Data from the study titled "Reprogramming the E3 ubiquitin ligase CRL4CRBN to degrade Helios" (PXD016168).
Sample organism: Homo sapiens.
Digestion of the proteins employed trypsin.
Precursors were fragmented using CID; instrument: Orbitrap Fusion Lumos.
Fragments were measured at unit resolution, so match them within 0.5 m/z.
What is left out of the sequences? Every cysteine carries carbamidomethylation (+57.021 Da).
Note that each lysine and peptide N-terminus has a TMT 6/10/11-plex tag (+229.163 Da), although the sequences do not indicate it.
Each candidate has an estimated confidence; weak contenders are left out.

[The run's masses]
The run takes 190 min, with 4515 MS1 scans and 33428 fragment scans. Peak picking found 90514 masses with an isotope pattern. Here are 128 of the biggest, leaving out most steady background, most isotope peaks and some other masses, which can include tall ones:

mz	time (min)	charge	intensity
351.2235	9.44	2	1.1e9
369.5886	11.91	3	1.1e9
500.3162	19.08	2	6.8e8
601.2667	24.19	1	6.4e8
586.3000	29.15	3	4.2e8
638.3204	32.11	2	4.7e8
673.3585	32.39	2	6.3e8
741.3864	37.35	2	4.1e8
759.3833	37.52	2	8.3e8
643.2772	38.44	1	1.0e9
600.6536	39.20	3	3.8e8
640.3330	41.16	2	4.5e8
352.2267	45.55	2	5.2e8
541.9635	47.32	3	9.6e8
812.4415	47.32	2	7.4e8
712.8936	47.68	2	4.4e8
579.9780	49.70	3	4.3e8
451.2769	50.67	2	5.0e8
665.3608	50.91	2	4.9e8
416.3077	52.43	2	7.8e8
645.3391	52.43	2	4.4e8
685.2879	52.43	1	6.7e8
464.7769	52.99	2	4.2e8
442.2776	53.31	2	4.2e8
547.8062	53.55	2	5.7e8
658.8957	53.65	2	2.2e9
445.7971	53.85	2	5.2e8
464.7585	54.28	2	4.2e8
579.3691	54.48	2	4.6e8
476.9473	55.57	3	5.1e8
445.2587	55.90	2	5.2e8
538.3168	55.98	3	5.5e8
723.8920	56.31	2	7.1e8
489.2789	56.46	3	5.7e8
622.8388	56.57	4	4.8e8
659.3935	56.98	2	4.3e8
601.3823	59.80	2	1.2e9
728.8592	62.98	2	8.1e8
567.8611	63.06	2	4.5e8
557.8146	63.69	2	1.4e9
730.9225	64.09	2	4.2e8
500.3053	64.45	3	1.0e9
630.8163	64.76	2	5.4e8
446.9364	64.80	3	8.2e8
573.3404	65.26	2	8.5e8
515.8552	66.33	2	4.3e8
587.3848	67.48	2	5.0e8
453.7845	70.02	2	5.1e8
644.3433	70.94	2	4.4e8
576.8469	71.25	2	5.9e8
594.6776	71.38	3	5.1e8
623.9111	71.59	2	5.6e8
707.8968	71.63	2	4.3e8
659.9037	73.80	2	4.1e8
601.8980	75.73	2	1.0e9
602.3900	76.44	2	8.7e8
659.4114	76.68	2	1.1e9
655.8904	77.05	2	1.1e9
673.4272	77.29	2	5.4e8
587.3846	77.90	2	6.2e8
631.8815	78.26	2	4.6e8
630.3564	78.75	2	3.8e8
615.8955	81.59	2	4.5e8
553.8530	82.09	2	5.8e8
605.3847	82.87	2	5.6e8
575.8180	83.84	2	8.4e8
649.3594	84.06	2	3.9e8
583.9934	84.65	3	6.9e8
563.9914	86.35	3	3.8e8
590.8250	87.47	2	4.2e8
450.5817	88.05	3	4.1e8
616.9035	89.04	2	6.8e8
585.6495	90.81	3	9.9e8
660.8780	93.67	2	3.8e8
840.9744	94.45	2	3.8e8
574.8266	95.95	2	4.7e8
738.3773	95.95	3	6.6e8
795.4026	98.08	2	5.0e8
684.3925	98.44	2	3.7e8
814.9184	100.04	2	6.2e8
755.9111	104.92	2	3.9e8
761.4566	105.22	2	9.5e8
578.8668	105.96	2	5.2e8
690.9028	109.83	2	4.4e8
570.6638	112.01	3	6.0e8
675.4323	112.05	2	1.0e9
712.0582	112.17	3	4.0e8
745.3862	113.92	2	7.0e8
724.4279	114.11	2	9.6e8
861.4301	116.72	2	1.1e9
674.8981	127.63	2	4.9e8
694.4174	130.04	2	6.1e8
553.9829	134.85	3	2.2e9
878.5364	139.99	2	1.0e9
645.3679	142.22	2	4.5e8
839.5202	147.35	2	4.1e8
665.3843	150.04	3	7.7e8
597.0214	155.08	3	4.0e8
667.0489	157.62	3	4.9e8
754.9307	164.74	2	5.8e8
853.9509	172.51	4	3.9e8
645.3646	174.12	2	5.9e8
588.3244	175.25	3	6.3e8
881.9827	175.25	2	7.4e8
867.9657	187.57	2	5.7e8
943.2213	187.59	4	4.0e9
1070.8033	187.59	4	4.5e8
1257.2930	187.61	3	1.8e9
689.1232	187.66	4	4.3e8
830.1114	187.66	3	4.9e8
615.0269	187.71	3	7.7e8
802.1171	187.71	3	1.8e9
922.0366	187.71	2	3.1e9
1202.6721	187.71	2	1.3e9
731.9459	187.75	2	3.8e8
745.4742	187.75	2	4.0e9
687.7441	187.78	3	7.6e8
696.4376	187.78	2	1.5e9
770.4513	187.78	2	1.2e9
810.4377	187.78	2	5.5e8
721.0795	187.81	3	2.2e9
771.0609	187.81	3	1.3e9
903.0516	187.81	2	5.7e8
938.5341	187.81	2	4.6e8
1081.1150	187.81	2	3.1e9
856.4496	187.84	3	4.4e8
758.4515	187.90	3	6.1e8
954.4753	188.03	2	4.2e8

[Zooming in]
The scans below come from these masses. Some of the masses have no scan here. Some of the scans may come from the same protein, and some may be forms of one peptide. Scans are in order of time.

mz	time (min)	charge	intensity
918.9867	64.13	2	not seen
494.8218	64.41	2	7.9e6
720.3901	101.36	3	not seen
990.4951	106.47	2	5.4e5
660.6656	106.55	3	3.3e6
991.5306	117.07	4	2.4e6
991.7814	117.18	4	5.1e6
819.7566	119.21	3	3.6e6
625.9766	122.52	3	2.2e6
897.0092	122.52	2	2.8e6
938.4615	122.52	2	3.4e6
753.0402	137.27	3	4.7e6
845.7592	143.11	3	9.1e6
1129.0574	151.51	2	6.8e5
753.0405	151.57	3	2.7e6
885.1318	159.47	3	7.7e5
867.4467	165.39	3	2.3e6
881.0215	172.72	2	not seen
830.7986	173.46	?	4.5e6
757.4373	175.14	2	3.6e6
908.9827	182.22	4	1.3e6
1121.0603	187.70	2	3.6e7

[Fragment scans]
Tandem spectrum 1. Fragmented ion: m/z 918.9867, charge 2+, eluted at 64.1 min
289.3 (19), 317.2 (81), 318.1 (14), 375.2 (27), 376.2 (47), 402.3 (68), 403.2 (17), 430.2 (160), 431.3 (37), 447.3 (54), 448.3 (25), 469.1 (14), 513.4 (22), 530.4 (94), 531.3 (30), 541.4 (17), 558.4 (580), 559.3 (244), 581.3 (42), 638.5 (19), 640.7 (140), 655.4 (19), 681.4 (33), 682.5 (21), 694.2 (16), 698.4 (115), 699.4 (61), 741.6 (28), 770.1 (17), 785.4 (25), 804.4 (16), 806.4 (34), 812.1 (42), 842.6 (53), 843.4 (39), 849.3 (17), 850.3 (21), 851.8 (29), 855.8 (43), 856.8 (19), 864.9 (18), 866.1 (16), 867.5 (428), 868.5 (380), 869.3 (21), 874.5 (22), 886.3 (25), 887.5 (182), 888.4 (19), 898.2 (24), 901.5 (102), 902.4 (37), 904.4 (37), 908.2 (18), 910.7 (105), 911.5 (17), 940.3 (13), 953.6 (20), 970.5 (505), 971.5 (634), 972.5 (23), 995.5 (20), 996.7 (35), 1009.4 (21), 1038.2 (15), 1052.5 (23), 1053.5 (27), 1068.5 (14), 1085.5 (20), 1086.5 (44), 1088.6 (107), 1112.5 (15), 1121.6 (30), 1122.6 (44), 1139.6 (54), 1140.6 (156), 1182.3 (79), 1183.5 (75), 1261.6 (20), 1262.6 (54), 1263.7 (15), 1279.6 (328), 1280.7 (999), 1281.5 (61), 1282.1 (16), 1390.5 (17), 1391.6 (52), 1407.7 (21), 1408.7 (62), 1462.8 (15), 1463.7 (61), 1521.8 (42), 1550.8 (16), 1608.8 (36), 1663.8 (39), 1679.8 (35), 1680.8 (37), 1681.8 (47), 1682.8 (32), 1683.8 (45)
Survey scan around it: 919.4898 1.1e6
Match: SLQPPDGAGSPPESLR
P(correct): 0.99
Protein: cGMP-inhibited 3',5'-cyclic phosphodiesterase 3B (PDE3B, Q13370)
Ion assignments: 317.2 (b1) | 375.2 (y3) | 402.3 (a2) | 430.2 (b2) | 431.3 (b2 M+1) | 530.4 (a3) | 541.4 (b3-NH3) | 558.4 (b3) | 559.3 (b3 M+1) | 640.7 (y13^2+) | 655.4 (b4) | 681.4 (y6-NH3) | 698.4 (y6) | 699.4 (y6 M+1) | 785.4 (y7) | 842.6 (y8) | 850.3 (b6-NH3) | 867.5 (b6) | 910.7 (p-NH3^2+) | 970.5 (y10) | 1052.5 (b9) | 1121.6 (b10-H2O) | 1122.6 (b10-NH3) | 1139.6 (b10) | 1262.6 (y13-NH3) | 1263.7 (y13-NH3 M+1) | 1279.6 (y13) | 1407.7 (y14) | 1462.8 (b13) | 1521.8 (a14)

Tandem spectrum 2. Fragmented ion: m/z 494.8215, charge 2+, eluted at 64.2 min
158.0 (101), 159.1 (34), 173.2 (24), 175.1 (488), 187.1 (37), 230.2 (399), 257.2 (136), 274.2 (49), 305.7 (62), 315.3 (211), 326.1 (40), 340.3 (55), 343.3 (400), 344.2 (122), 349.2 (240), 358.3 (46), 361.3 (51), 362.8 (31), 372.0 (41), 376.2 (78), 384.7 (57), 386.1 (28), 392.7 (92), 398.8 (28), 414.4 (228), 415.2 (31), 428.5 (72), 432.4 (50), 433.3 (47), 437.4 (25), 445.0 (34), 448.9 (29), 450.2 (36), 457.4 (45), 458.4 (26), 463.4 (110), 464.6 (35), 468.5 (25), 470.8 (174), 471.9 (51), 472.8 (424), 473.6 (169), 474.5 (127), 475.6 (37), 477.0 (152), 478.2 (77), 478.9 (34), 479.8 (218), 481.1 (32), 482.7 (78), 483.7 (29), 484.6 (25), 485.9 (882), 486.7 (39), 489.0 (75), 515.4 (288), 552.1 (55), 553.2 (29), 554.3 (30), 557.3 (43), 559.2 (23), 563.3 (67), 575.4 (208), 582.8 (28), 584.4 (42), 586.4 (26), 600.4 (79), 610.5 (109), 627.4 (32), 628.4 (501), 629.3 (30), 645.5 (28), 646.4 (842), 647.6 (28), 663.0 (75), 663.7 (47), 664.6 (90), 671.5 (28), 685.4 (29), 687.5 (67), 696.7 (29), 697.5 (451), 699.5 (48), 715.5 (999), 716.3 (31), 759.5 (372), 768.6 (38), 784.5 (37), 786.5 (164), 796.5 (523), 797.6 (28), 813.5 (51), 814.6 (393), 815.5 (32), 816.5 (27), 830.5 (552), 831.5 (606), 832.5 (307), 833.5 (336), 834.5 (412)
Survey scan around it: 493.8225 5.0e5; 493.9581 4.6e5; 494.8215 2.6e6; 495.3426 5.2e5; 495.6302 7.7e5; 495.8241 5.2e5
Match: LATLSVR
P(correct): 0.99
Protein: Nischarin (NISCH, Q9Y2I1) (or a close relative)
Ion assignments: 175.1 (y1) | 257.2 (y2-NH3) | 274.2 (y2) | 315.3 (a1) | 343.3 (b1) | 361.3 (y3) | 414.4 (b2) | 415.2 (b2 M+1) | 485.9 (p-H2O^2+) | 515.4 (b3) | 575.4 (y5) | 610.5 (b4-H2O) | 628.4 (b4) | 646.4 (y6) | 647.6 (y6 M+1) | 697.5 (b5-H2O) | 715.5 (b5) | 716.3 (b5 M+1) | 786.5 (a6) | 796.5 (b6-H2O) | 797.6 (b6-H2O M+1) | 814.6 (b6) | 815.5 (b6 M+1)

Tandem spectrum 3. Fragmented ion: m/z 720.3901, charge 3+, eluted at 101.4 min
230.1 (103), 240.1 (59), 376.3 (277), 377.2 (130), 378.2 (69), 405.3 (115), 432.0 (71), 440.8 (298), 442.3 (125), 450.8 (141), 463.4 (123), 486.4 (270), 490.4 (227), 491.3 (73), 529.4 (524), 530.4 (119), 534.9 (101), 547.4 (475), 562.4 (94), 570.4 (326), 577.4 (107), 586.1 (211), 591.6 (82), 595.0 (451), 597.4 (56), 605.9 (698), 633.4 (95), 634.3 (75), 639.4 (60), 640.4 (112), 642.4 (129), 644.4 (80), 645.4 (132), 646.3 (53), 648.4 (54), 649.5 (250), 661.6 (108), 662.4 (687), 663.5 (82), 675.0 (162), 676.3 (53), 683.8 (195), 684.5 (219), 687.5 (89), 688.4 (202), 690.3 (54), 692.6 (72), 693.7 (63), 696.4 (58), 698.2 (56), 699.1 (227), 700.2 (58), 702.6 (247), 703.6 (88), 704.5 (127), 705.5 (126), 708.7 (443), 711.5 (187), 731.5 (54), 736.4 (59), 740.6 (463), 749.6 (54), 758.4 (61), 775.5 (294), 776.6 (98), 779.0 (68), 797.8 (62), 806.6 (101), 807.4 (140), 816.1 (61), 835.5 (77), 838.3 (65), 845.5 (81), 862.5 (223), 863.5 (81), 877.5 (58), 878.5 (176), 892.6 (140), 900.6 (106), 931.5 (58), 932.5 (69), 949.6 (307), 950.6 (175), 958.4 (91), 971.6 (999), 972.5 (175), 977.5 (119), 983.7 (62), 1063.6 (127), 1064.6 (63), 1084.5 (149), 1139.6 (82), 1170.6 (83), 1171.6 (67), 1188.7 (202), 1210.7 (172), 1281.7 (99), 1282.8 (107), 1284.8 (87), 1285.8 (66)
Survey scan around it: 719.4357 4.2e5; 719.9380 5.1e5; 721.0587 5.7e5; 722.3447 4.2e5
Match: ISVPNCAPAASSLDGNK
P(correct): 0.99
Protein: A-kinase anchor protein 13 (AKAP13, Q12802)
Ion assignments: 376.3 (y1) | 432.0 (y6^2+) | 490.4 (y2) | 491.3 (y2 M+1) | 529.4 (b3) | 534.9 (b8^2+) | 547.4 (y3) | 570.4 (b9^2+) | 595.0 (y10^2+) | 605.9 (b10^2+) | 640.4 (b11-H2O^2+) | 644.4 (y4-H2O) | 645.4 (y4-NH3) | 646.3 (y4-NH3 M+1) | 649.5 (b11^2+) | 662.4 (y4) | 663.5 (y4 M+1) | 740.6 (b5 or b13-H2O^2+) | 749.6 (b13^2+) | 775.5 (y5) | 776.6 (y5 M+1) | 816.1 (y14^2+) | 835.5 (b15^2+) | 845.5 (y6-NH3) | 862.5 (y6) | 863.5 (y6 M+1) | 892.6 (b16^2+) | 900.6 (b6) | 931.5 (y7-H2O) | 932.5 (y7-NH3) | 949.6 (y7) | 950.6 (y7 M+1) | 971.6 (b7) | 972.5 (b7 M+1) | 1139.6 (b9) | 1188.7 (y10) | 1210.7 (b10)

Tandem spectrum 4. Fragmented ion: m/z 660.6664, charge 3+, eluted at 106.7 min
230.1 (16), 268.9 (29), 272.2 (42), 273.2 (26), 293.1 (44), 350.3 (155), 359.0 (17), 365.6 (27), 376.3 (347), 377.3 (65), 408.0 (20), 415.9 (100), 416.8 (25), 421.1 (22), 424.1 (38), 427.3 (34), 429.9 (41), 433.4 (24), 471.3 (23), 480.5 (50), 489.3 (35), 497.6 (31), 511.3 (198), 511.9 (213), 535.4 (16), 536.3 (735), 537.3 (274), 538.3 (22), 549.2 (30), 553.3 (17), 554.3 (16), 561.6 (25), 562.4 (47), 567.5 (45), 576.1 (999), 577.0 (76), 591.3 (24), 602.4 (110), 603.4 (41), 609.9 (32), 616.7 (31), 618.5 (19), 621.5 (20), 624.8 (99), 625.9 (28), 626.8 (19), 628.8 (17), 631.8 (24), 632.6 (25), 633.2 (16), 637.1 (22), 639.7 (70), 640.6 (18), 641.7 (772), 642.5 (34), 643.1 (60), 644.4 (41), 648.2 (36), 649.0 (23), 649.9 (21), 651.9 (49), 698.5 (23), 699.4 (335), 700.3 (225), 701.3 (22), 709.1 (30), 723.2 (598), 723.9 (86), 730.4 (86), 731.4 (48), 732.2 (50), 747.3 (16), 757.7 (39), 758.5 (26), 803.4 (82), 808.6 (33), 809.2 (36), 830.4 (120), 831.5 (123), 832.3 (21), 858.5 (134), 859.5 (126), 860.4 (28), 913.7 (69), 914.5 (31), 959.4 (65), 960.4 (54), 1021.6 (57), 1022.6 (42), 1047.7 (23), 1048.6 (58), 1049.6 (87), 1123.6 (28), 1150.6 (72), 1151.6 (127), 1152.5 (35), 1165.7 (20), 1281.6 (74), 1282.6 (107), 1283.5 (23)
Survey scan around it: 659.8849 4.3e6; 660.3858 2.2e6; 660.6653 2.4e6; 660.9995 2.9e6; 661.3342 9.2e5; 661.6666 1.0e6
Match: QMIQQYEMYCK
P(correct): 0.99
Protein: Chromodomain-helicase-DNA-binding protein 8 (CHD8, Q9HCK8)
Ion assignments: 350.3 (y3^2+) | 376.3 (y1) | 377.3 (y1 M+1) | 415.9 (y4^2+) | 489.3 (b2) | 511.3 (b6^2+) | 536.3 (y2) | 537.3 (y2 M+1) | 576.1 (b7^2+) | 602.4 (b3) | 603.4 (b3 M+1) | 641.7 (b8^2+) | 699.4 (y3) | 723.2 (b9^2+) | 730.4 (b4) | 731.4 (b4 M+1) | 830.4 (y4) | 858.5 (b5) | 959.4 (y5) | 1021.6 (b6) | 1022.6 (b6 M+1) | 1150.6 (b7) | 1281.6 (b8)

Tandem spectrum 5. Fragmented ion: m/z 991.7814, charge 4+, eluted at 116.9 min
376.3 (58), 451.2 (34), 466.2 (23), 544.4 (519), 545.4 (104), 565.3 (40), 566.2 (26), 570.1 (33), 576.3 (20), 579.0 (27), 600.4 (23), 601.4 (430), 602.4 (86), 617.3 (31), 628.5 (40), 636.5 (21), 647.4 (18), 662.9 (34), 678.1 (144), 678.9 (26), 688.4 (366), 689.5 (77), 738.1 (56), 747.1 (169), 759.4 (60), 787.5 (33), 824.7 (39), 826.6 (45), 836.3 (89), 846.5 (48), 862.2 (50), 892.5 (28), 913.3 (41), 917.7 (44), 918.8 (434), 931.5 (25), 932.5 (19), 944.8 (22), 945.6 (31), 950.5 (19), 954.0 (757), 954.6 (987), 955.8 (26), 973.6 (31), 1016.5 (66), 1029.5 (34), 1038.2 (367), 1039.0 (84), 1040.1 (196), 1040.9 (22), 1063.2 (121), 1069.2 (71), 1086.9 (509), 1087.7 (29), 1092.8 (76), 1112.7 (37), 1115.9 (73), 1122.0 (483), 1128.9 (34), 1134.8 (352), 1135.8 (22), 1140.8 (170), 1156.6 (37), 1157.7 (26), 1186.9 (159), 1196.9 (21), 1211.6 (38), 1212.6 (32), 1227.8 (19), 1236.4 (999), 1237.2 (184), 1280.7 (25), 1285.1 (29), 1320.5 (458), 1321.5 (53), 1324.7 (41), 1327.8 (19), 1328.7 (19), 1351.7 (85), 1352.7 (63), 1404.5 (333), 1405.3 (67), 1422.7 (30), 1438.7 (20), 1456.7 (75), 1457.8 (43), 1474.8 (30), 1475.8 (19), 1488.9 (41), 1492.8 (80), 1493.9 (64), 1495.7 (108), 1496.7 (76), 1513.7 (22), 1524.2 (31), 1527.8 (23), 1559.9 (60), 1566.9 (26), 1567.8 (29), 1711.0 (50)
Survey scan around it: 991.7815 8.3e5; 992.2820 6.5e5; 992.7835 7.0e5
Match: ASNDQRPQEVPAEALAPAPAEVPAPAPAAASASGPAK picked at isotope +1
P(correct): 0.98
Protein: Nischarin (NISCH, Q9Y2I1)
Ion assignments: 376.3 (y1) | 544.4 (y3) | 545.4 (y3 M+1) | 601.4 (y4) | 602.4 (y4 M+1) | 617.3 (b4) | 678.1 (b10^2+) | 688.4 (y5) | 689.5 (y5 M+1) | 747.1 (y15^2+) | 759.4 (y6) | 846.5 (y7) | 917.7 (y8) | 918.8 (b15^2+) | 954.0 (b16^2+) | 1038.2 (b18^2+) | 1086.9 (b19^2+) | 1122.0 (b20^2+) | 1186.9 (b21^2+) | 1227.8 (y12) | 1236.4 (b22^2+) | 1320.5 (b24^2+) | 1324.7 (y13) | 1404.5 (b26^2+) | 1492.8 (y15) | 1493.9 (y15 M+1)

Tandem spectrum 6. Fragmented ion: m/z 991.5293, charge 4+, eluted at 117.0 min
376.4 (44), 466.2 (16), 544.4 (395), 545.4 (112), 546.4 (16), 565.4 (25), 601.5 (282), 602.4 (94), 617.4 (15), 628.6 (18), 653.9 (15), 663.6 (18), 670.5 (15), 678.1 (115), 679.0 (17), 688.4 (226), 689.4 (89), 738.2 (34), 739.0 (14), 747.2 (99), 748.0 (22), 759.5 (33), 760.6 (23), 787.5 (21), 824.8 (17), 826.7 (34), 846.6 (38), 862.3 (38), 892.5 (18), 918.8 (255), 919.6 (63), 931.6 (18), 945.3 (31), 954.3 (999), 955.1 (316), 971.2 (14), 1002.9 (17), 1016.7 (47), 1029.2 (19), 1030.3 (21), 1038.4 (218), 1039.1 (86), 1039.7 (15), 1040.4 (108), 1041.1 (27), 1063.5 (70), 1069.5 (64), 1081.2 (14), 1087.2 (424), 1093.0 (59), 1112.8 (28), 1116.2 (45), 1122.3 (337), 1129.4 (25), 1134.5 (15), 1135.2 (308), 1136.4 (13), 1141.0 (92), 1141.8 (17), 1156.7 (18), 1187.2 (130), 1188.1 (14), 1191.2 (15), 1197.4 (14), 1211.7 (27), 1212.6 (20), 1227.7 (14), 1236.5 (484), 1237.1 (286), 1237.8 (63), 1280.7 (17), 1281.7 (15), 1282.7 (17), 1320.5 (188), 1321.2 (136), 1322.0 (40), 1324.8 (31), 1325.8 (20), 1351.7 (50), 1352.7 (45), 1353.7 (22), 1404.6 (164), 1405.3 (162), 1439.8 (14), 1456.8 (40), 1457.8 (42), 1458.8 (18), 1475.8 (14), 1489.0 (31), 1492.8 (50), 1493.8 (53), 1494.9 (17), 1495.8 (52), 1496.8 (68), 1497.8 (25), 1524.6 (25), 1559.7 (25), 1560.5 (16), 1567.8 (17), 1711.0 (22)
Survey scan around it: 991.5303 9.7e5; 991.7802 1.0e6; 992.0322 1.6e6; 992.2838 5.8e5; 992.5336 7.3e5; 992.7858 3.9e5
Match: ASNDQRPQEVPAEALAPAPAEVPAPAPAAASASGPAK
P(correct): 0.99
Protein: Nischarin (NISCH, Q9Y2I1)
Ion assignments: 376.4 (y1) | 544.4 (y3) | 545.4 (y3 M+1) | 601.5 (y4) | 602.4 (y4 M+1) | 678.1 (b10^2+) | 688.4 (y5) | 689.4 (y5 M+1) | 747.2 (y15^2+) | 759.5 (y6) | 826.7 (b13^2+) | 846.6 (y7) | 918.8 (b15^2+) | 954.3 (b16^2+) | 1038.4 (b18^2+) | 1122.3 (b20^2+) | 1236.5 (b22^2+) | 1237.8 (b9-H2O) | 1320.5 (b24^2+) | 1324.8 (y13) | 1325.8 (y13 M+1) | 1404.6 (b26^2+) | 1492.8 (y15) | 1493.8 (y15 M+1)

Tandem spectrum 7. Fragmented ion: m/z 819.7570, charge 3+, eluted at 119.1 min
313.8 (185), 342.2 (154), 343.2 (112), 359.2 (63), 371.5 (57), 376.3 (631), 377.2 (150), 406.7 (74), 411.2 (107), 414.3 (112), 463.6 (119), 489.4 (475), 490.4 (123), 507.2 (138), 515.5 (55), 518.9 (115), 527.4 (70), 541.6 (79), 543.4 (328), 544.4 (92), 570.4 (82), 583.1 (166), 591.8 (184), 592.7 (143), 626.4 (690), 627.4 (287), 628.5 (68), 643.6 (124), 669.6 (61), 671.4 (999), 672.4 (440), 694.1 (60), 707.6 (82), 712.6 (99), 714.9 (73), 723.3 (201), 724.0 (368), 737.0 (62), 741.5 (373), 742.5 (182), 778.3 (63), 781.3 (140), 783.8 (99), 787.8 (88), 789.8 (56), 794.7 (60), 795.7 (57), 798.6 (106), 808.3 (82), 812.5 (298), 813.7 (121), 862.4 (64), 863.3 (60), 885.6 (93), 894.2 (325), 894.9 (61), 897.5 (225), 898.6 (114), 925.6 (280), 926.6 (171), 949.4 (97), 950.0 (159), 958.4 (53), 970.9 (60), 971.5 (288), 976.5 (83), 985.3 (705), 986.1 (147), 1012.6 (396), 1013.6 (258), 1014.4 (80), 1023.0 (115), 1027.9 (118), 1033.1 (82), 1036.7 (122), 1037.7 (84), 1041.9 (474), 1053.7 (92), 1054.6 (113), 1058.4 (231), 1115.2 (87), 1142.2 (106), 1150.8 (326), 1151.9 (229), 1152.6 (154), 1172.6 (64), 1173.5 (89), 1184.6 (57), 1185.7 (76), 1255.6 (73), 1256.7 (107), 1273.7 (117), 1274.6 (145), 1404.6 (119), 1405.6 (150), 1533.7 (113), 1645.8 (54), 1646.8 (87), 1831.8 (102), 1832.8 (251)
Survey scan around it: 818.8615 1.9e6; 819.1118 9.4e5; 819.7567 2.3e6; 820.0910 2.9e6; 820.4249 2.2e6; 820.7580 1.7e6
Match: LAEQPEDCTMQLADHIK
P(correct): 0.99
Protein: Dynactin subunit 1 (DCTN1, Q14203)
Ion assignments: 313.8 (y3^2+) | 371.5 (y4^2+) | 376.3 (y1) | 377.2 (y1 M+1) | 406.7 (y5^2+) | 414.3 (b2) | 463.6 (y6^2+) | 489.4 (y2) | 490.4 (y2 M+1) | 527.4 (y7^2+) | 543.4 (b3) | 544.4 (b3 M+1) | 626.4 (y3) | 627.4 (y3 M+1) | 643.6 (y9^2+) | 671.4 (b4) | 672.4 (b4 M+1) | 694.1 (b10-H2O^2+) | 723.3 (y10^2+) | 741.5 (y4) | 742.5 (y4 M+1) | 781.3 (y11^2+) | 812.5 (y5) | 813.7 (y5 M+1) | 894.2 (y13^2+) | 897.5 (b6) | 898.6 (b6 M+1) | 925.6 (y6) | 926.6 (y6 M+1) | 958.4 (y14^2+) | 985.3 (b15^2+) | 1012.6 (b7) | 1013.6 (b7 M+1) | 1041.9 (b16^2+) | 1053.7 (y7) | 1058.4 (y16^2+) | 1172.6 (b8) | 1184.6 (y8) | 1255.6 (b9-H2O) | 1273.7 (b9) | 1404.6 (b10) | 1645.8 (b12) | 1831.8 (b14)

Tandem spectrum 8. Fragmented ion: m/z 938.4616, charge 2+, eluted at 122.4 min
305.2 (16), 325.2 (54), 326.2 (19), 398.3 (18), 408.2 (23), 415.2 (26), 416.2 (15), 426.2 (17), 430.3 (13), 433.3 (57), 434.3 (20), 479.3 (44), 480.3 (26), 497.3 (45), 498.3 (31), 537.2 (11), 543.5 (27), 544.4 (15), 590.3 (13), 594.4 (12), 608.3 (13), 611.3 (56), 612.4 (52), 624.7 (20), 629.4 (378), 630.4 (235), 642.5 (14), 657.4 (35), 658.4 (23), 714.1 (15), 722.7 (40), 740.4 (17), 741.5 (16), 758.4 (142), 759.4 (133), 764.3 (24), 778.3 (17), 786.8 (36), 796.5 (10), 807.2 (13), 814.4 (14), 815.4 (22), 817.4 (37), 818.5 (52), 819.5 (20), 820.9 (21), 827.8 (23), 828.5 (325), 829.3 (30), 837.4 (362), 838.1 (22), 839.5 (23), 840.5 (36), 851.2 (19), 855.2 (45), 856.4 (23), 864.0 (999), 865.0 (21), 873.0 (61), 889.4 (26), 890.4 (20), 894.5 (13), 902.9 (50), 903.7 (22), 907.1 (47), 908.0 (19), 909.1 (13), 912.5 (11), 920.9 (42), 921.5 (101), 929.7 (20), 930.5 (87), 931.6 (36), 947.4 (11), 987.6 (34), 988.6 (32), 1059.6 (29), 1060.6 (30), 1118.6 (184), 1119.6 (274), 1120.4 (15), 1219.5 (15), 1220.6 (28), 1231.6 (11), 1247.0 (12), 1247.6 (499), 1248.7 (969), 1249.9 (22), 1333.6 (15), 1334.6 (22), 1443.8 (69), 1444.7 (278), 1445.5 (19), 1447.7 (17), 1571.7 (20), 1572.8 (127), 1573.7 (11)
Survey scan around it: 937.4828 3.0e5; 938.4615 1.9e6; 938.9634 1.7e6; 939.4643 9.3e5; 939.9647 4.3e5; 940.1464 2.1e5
Match: AELNCLGMEPVQTAN
P(correct): 0.99
Protein: Chromodomain-helicase-DNA-binding protein 8 (CHD8, Q9HCK8)
Ion assignments: 305.2 (y3) | 415.2 (y4-H2O) | 433.3 (y4) | 434.3 (y4 M+1) | 543.5 (b3) | 611.3 (y6-H2O) | 629.4 (y6) | 657.4 (b4) | 758.4 (y7) | 817.4 (b5) | 889.4 (y8) | 930.5 (b6) | 931.6 (b6 M+1) | 987.6 (b7) | 1059.6 (y10) | 1118.6 (b8) | 1247.6 (b9) | 1443.8 (b11)

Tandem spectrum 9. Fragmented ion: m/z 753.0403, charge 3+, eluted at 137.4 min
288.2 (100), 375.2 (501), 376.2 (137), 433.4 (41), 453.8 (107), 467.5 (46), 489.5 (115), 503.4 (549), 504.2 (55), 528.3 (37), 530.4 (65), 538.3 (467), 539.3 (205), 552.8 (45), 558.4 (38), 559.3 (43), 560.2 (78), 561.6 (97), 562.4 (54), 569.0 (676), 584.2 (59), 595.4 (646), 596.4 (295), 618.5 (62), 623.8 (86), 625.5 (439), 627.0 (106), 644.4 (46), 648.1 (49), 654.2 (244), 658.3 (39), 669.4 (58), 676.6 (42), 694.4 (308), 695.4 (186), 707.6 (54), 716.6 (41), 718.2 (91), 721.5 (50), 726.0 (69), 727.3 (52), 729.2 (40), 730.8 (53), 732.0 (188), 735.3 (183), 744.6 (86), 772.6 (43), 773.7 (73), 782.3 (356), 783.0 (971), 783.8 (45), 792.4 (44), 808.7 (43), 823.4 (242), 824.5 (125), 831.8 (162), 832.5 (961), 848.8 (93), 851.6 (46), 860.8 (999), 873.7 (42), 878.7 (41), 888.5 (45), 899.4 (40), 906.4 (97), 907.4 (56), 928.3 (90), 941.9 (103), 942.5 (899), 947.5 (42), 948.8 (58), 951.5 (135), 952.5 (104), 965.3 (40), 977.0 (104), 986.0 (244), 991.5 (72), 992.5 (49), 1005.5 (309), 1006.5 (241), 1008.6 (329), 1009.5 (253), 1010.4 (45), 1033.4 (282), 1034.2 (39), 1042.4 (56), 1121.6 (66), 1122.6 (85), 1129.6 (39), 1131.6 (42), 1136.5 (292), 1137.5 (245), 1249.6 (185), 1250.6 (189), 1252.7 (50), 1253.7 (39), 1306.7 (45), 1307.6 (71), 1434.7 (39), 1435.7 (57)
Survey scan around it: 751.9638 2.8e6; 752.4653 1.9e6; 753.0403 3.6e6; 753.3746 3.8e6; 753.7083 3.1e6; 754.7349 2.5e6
Match: VADEM[Oxidation]DVMLGQEVGYSIR
P(correct): 0.99
Protein: ATP-dependent RNA helicase DHX15 (DHX15, O43143)
Ion assignments: 288.2 (y2) | 375.2 (y3) | 376.2 (y3 M+1) | 453.8 (b6^2+) | 503.4 (b7^2+) | 538.3 (y4) | 539.3 (y4 M+1) | 561.6 (y10^2+) | 569.0 (b8^2+) | 595.4 (y5) | 596.4 (y5 M+1) | 625.5 (b9^2+) | 627.0 (y11^2+) | 644.4 (b4) | 654.2 (b10^2+) | 694.4 (y6) | 718.2 (b11^2+) | 782.3 (b12^2+) | 823.4 (y7) | 824.5 (y7 M+1) | 831.8 (b13^2+) | 860.8 (b14^2+) | 906.4 (b6) | 907.4 (b6 M+1) | 941.9 (b15^2+) | 951.5 (y8) | 952.5 (y8 M+1) | 991.5 (y9-NH3) | 992.5 (y9-NH3 M+1) | 1005.5 (b7) | 1006.5 (b7 M+1) | 1008.6 (y9) | 1009.5 (y9 M+1) | 1121.6 (y10) | 1136.5 (b8) | 1137.5 (b8 M+1) | 1249.6 (b9) | 1252.7 (y11) | 1253.7 (y11 M+1) | 1306.7 (b10) | 1434.7 (b11)

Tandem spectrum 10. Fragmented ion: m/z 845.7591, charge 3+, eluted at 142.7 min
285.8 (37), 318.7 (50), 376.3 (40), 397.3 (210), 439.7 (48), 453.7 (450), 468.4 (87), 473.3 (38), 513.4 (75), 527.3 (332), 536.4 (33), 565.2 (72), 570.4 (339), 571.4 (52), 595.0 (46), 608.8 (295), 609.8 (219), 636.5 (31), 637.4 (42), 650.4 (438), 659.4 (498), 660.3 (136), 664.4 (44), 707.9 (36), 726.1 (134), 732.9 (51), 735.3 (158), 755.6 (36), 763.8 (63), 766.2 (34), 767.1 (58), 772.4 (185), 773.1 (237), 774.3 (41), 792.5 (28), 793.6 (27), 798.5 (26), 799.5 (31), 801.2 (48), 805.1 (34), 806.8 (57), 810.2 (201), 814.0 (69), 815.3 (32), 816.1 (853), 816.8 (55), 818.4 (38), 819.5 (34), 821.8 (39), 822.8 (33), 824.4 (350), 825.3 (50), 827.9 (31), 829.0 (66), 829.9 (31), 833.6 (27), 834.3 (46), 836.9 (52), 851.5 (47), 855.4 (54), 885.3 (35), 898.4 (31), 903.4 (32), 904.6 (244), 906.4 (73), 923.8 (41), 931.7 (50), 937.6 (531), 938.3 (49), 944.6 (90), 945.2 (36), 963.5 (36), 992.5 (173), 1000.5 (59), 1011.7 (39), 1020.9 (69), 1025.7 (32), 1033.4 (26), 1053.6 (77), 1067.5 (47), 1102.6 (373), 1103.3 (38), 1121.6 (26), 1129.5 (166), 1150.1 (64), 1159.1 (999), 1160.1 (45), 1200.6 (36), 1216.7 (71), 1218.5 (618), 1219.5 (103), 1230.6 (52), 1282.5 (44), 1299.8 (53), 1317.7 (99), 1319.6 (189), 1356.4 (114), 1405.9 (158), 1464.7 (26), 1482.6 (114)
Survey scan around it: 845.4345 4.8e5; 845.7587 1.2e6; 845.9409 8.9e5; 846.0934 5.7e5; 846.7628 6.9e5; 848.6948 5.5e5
Match: THPVEIFYTPEPERDYLEA
P(correct): 0.99
Protein: ATP-dependent RNA helicase DHX15 (DHX15, O43143)
Ion assignments: 397.3 (b5^2+) | 453.7 (b6^2+) | 468.4 (b2) | 527.3 (b7^2+) | 565.2 (b3) | 608.8 (b8^2+) | 650.4 (b9-H2O^2+) | 659.4 (b9^2+) | 664.4 (b4) | 707.9 (b10^2+) | 735.3 (b16^3+) | 766.2 (y6) | 772.4 (b11^2+) | 815.3 (y13^2+) | 906.4 (b6) | 963.5 (b14^2+) | 992.5 (y8) | 1053.6 (b7) | 1102.6 (b16^2+) | 1121.6 (y9) | 1159.1 (b17^2+) | 1216.7 (b8) | 1218.5 (y10) | 1219.5 (y10 M+1) | 1317.7 (b9) | 1319.6 (y11) | 1482.6 (y12)

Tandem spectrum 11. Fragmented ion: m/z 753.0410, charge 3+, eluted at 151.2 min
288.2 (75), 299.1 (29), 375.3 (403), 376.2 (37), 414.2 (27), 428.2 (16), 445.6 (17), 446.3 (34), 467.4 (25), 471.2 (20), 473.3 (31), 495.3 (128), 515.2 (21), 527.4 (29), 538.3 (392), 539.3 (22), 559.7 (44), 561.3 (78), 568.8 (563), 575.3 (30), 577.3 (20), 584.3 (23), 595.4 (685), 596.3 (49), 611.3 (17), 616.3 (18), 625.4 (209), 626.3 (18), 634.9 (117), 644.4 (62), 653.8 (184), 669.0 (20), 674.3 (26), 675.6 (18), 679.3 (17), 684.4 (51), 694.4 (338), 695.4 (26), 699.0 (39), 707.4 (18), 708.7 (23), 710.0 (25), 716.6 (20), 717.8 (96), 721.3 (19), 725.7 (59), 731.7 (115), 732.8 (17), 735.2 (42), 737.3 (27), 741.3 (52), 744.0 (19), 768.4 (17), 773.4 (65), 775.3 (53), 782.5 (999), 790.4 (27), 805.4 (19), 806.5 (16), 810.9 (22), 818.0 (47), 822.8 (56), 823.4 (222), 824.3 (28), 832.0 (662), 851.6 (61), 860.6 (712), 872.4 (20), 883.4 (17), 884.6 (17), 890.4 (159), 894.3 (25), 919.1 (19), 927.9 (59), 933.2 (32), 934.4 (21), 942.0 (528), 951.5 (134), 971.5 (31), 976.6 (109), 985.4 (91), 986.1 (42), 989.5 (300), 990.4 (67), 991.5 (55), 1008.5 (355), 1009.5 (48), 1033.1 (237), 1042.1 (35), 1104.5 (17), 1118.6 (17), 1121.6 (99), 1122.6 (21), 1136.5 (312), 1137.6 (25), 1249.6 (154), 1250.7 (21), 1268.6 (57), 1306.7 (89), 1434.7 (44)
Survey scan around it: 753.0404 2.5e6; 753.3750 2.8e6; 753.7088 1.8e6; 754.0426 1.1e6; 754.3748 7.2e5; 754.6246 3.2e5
The same precursor as scan 9, but 14 min later. A modification may sit on another residue here, which would move the fragments between the two sites. The peaks in common include that scan's y4, y5, y6, y7, y8, y9, y10 and y10^2+.
Match: VADEMDVM[Oxidation]LGQEVGYSIR
P(correct): 0.99
Protein: ATP-dependent RNA helicase DHX15 (DHX15, O43143)
Ion assignments: 288.2 (y2) | 375.3 (y3) | 376.2 (y3 M+1) | 495.3 (b7^2+) | 515.2 (b3) | 538.3 (y4) | 539.3 (y4 M+1) | 561.3 (y10^2+) | 568.8 (b8^2+) | 577.3 (y5-H2O) | 595.4 (y5) | 596.3 (y5 M+1) | 625.4 (b9^2+) | 634.9 (y11^2+) | 644.4 (b4) | 653.8 (b10^2+) | 684.4 (y12^2+) | 694.4 (y6) | 695.4 (y6 M+1) | 717.8 (b11^2+) | 775.3 (b5) | 782.5 (b12^2+) | 823.4 (y7) | 824.3 (y7 M+1) | 832.0 (b13^2+) | 860.6 (b14^2+) | 890.4 (b6) | 942.0 (b15^2+) | 951.5 (y8) | 971.5 (b7-H2O) | 976.6 (b16-H2O^2+) | 985.4 (b16^2+) | 989.5 (b7) | 990.4 (b7 M+1) | 1008.5 (y9) | 1009.5 (y9 M+1) | 1033.1 (b17-H2O^2+) | 1042.1 (b17^2+) | 1121.6 (y10) | 1122.6 (y10 M+1) | 1136.5 (b8) | 1137.6 (b8 M+1) | 1249.6 (b9) | 1268.6 (y11) | 1306.7 (b10) | 1434.7 (b11)

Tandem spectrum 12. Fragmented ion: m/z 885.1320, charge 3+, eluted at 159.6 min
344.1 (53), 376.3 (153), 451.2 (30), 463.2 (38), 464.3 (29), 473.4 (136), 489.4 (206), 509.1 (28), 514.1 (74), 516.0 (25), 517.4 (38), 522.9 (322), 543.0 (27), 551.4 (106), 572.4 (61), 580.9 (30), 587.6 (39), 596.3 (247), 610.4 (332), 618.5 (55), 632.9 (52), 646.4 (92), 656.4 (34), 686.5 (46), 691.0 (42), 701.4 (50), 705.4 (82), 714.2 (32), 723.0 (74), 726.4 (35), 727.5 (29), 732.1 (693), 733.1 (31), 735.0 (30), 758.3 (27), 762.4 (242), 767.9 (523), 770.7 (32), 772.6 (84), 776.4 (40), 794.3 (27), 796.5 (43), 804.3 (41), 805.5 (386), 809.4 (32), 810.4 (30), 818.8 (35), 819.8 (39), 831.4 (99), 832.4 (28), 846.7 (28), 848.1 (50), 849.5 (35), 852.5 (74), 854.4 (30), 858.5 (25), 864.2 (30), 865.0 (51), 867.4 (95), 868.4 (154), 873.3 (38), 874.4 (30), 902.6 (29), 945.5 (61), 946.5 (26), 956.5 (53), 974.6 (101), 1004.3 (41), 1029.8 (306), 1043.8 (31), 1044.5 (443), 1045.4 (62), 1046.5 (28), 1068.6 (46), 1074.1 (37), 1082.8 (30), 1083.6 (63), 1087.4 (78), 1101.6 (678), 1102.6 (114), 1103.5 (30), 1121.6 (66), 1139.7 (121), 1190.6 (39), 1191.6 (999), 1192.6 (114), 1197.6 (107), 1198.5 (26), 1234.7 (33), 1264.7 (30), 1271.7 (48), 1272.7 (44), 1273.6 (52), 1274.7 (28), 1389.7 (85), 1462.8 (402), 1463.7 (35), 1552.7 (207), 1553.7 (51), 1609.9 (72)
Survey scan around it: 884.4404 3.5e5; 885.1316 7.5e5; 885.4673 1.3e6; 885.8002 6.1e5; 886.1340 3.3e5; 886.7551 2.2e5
Match: ESAEGQNVFPTYPLEGSELK
P(correct): 0.99
Protein: Chromodomain-helicase-DNA-binding protein 6 (CHD6, Q8TD26)
Ion assignments: 376.3 (y1) | 473.4 (b7^2+) | 489.4 (y2) | 517.4 (b3) | 522.9 (b8^2+) | 551.4 (y8^2+) | 596.3 (b9^2+) | 646.4 (b4) | 705.4 (y4) | 732.1 (y11^2+) | 762.4 (y5) | 767.9 (b12-H2O^2+) | 805.5 (y12^2+) | 831.4 (b6) | 832.4 (b6 M+1) | 945.5 (b7) | 1044.5 (b8) | 1045.4 (b8 M+1) | 1101.6 (y8) | 1102.6 (y8 M+1) | 1139.7 (b19^2+) | 1191.6 (b9) | 1192.6 (b9 M+1) | 1264.7 (y9) | 1389.7 (b11) | 1462.8 (y11) | 1463.7 (y11 M+1) | 1552.7 (b12) | 1553.7 (b12 M+1) | 1609.9 (y12)

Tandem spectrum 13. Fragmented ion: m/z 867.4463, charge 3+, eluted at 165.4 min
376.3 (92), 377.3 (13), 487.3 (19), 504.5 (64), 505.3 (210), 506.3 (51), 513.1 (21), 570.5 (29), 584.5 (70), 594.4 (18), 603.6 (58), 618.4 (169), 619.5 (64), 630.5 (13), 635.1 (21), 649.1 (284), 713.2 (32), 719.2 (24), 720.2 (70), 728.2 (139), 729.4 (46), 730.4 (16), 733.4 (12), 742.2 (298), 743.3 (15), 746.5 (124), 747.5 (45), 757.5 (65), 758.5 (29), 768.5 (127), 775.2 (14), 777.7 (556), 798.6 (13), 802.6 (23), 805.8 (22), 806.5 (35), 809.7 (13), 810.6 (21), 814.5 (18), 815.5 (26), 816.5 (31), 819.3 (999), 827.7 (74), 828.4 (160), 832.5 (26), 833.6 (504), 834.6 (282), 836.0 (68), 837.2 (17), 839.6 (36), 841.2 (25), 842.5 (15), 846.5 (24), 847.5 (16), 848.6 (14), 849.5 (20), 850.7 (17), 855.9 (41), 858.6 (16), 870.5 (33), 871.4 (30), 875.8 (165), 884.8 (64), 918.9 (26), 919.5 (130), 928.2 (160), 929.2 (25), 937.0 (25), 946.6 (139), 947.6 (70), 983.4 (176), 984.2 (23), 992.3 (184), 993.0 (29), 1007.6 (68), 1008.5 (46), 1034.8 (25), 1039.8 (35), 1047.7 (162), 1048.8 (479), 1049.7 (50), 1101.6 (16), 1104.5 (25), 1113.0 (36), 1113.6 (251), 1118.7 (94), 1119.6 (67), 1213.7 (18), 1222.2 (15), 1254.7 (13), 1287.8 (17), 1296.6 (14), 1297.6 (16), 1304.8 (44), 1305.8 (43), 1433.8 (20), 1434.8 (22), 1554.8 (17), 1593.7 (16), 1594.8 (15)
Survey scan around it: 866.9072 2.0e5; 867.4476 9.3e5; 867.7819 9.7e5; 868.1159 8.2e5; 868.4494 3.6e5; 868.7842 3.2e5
Match: NYSYLHCEWATISQLEK
P(correct): 0.99
Protein: Chromodomain-helicase-DNA-binding protein 8 (CHD8, Q9HCK8)
Ion assignments: 376.3 (y1) | 377.3 (y1 M+1) | 504.5 (b6^2+) | 505.3 (y2) | 506.3 (y2 M+1) | 594.4 (b3) | 618.4 (y3) | 619.5 (y3 M+1) | 649.1 (b8^2+) | 742.2 (b9^2+) | 746.5 (y4) | 747.5 (y4 M+1) | 757.5 (b4) | 758.5 (b4 M+1) | 768.5 (b10-H2O^2+) | 777.7 (b10^2+) | 815.5 (y5-H2O) | 816.5 (y5-NH3) | 819.3 (b11-H2O^2+ or b11-NH3^2+) | 833.6 (y5) | 834.6 (y5 M+1) | 870.5 (b5) | 875.8 (b12-H2O^2+ or b12-NH3^2+) | 928.2 (b13^2+) | 946.6 (y6) | 947.6 (y6 M+1) | 983.4 (b14-H2O^2+ or b14-NH3^2+) | 992.3 (b14^2+) | 1007.6 (b6) | 1008.5 (b6 M+1) | 1047.7 (y7) | 1048.8 (b15^2+) | 1113.0 (b16^2+) | 1118.7 (y8) | 1119.6 (y8 M+1) | 1296.6 (b8) | 1304.8 (y9) | 1305.8 (y9 M+1) | 1433.8 (y10) | 1434.8 (y10 M+1)

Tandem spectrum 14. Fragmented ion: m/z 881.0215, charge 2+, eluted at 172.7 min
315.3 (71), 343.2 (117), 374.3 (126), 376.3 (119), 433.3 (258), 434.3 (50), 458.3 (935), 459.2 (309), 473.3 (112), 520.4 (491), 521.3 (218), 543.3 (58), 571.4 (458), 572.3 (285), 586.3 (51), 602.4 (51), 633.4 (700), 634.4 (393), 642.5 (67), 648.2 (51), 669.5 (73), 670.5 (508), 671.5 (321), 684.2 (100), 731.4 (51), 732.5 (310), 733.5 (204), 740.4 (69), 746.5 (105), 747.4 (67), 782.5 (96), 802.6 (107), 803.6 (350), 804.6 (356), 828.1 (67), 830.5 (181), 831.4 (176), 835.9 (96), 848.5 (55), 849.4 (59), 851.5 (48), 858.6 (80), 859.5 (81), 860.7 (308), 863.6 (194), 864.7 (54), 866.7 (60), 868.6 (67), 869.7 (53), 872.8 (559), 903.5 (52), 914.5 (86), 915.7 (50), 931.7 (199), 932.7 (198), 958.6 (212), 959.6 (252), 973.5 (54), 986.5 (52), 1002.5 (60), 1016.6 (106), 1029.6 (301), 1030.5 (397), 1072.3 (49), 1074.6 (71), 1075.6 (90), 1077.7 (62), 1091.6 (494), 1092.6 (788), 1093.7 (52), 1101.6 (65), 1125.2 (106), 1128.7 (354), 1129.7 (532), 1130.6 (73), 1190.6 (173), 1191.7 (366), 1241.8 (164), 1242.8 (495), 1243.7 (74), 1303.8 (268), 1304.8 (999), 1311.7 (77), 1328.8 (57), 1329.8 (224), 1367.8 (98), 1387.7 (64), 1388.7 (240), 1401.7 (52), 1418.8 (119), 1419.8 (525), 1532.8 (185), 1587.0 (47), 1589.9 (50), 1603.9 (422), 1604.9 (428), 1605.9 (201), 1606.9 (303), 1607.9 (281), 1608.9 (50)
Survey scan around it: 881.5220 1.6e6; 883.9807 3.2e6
Match: IDLVCQAVLSGK
P(correct): 0.99
Protein: Chromodomain-helicase-DNA-binding protein 8 (CHD8, Q9HCK8)
Ion assignments: 315.3 (a1) | 343.2 (b1) | 376.3 (y1) | 433.3 (y2) | 434.3 (y2 M+1) | 458.3 (b2) | 459.2 (b2 M+1) | 520.4 (y3) | 521.3 (y3 M+1) | 543.3 (a3) | 571.4 (b3) | 633.4 (y4) | 642.5 (a4) | 670.5 (b4) | 732.5 (y5) | 803.6 (y6) | 830.5 (b5) | 914.5 (y7-NH3) | 915.7 (y7-NH3 M+1) | 931.7 (y7) | 958.6 (b6) | 1029.6 (b7) | 1074.6 (y8-NH3) | 1091.6 (y8) | 1128.7 (b8) | 1190.6 (y9) | 1241.8 (b9) | 1303.8 (y10) | 1311.7 (b10-NH3) | 1328.8 (b10) | 1367.8 (b11-H2O) | 1401.7 (y11-NH3) | 1418.8 (y11)

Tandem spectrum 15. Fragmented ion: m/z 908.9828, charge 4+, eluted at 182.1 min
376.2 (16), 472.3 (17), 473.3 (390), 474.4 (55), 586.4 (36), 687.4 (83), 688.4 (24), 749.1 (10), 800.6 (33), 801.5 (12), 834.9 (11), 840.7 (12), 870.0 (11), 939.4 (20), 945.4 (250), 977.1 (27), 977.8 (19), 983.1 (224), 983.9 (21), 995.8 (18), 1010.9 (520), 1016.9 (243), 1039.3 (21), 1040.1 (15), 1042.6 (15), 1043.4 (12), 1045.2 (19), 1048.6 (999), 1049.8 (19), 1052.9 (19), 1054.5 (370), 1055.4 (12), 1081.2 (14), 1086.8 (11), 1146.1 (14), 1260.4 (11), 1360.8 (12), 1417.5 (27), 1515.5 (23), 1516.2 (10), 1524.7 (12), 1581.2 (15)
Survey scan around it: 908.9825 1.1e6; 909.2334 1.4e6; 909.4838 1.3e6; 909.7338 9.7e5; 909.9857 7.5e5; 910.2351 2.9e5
Match: RPHQEFGISSQGCYLNGPFNSNLLTIPK
P(correct): 0.99
Protein: cGMP-inhibited 3',5'-cyclic phosphodiesterase 3B (PDE3B, Q13370)
Ion assignments: 473.3 (y2) | 474.4 (y2 M+1) | 586.4 (y3) | 687.4 (y4) | 800.6 (y5) | 801.5 (y5 M+1) | 945.4 (b23^3+) | 983.1 (b24^3+) | 1016.9 (b25^3+) | 1048.6 (b26-H2O^3+ or b26-NH3^3+) | 1054.5 (b26^3+) | 1417.5 (b23^2+) | 1515.5 (b25-H2O^2+)

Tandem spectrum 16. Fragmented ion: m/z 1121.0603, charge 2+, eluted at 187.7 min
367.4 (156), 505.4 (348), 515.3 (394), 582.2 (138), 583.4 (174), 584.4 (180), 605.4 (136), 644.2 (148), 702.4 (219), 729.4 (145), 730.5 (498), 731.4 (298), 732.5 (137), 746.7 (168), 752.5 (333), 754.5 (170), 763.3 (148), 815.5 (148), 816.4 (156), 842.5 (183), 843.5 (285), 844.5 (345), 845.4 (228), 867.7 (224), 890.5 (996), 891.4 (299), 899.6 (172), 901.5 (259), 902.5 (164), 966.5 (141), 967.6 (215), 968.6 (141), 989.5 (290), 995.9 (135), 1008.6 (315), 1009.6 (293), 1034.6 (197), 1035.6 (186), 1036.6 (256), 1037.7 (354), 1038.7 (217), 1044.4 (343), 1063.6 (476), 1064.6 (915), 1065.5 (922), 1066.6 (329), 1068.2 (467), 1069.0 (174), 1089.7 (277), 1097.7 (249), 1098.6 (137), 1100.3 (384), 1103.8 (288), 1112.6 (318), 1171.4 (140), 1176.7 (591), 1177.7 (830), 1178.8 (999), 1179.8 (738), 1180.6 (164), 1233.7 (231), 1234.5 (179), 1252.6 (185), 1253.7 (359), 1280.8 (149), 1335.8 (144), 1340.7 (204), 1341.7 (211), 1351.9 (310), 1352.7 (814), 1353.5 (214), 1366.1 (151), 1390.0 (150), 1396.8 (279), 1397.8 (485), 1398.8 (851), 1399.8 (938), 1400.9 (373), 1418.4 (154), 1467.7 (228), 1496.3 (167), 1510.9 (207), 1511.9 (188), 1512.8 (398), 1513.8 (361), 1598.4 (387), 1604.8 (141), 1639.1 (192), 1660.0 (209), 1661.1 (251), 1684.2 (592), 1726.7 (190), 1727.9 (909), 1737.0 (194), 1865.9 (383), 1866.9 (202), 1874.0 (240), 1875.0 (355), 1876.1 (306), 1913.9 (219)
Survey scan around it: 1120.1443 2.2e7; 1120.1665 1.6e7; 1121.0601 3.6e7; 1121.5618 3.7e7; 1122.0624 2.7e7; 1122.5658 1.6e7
Against scan 9, the neutral mass is about 15.99 Da lighter. The peaks in common include scan 9's b4, y9 and y11. Shifted by that mass: that scan's b6 to 890.5, b7 to 989.5, b9 to 1233.7.
Match: VADEMDVMLGQEVGYSIR
P(correct): 0.90
Protein: ATP-dependent RNA helicase DHX15 (DHX15, O43143)
Ion assignments: 515.3 (b3) | 644.2 (b4) | 890.5 (b6) | 891.4 (b6 M+1) | 989.5 (b7) | 1008.6 (y9) | 1233.7 (b9) | 1234.5 (b9 M+1) | 1252.6 (y11) | 1351.9 (y12) | 1726.7 (y15)

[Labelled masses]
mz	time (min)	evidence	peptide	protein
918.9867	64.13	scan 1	SLQPPDGAGSPPESLR	PDE3B
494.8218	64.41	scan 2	LATLSVR	NISCH (or a close relative)
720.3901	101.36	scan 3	ISVPNCAPAASSLDGNK	AKAP13
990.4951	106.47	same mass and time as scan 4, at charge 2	QMIQQYEMYCK	CHD8
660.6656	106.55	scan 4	QMIQQYEMYCK	CHD8
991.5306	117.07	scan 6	ASNDQRPQEVPAEALAPAPAEVPAPAPAAASASGPAK	NISCH
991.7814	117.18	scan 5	ASNDQRPQEVPAEALAPAPAEVPAPAPAAASASGPAK picked at isotope +1	NISCH
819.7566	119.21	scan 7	LAEQPEDCTMQLADHIK	DCTN1
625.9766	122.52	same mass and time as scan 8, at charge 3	AELNCLGMEPVQTAN	CHD8
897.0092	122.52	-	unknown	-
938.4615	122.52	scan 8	AELNCLGMEPVQTAN	CHD8
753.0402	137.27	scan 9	VADEM[Oxidation]DVMLGQEVGYSIR	DHX15
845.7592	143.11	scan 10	THPVEIFYTPEPERDYLEA	DHX15
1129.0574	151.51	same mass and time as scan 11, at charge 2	VADEMDVM[Oxidation]LGQEVGYSIR	DHX15
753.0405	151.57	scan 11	VADEMDVM[Oxidation]LGQEVGYSIR	DHX15
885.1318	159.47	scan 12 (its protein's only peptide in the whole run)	ESAEGQNVFPTYPLEGSELK	CHD6 (rests on one peptide)
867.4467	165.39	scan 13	NYSYLHCEWATISQLEK	CHD8
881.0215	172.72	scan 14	IDLVCQAVLSGK	CHD8
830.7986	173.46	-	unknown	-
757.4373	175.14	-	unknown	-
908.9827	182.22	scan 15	RPHQEFGISSQGCYLNGPFNSNLLTIPK	PDE3B
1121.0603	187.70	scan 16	VADEMDVMLGQEVGYSIR	DHX15

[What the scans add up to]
- Scans 1 and 15: 2 peptides of cGMP-inhibited 3',5'-cyclic phosphodiesterase 3B (PDE3B, Q13370). These scans cover residues 13-28 and 463-490 of its 1112 residues.
- Scans 2, 5 and 6: 2 peptides of Nischarin (NISCH, Q9Y2I1). These scans cover residues 242-248 and 1037-1073 of its 1504 residues. 1 of the peptides could also come from a close relative.
- Scans 4, 8, 13 and 14: 4 peptides of Chromodomain-helicase-DNA-binding protein 8 (CHD8, Q9HCK8). These scans cover residues 674-690, 897-907, 2164-2175 and 2374-2388 of its 2581 residues.
- Scans 9, 10, 11 and 16: 2 peptides of ATP-dependent RNA helicase DHX15 (DHX15, O43143). These scans cover residues 205-222 and 316-334 of its 795 residues.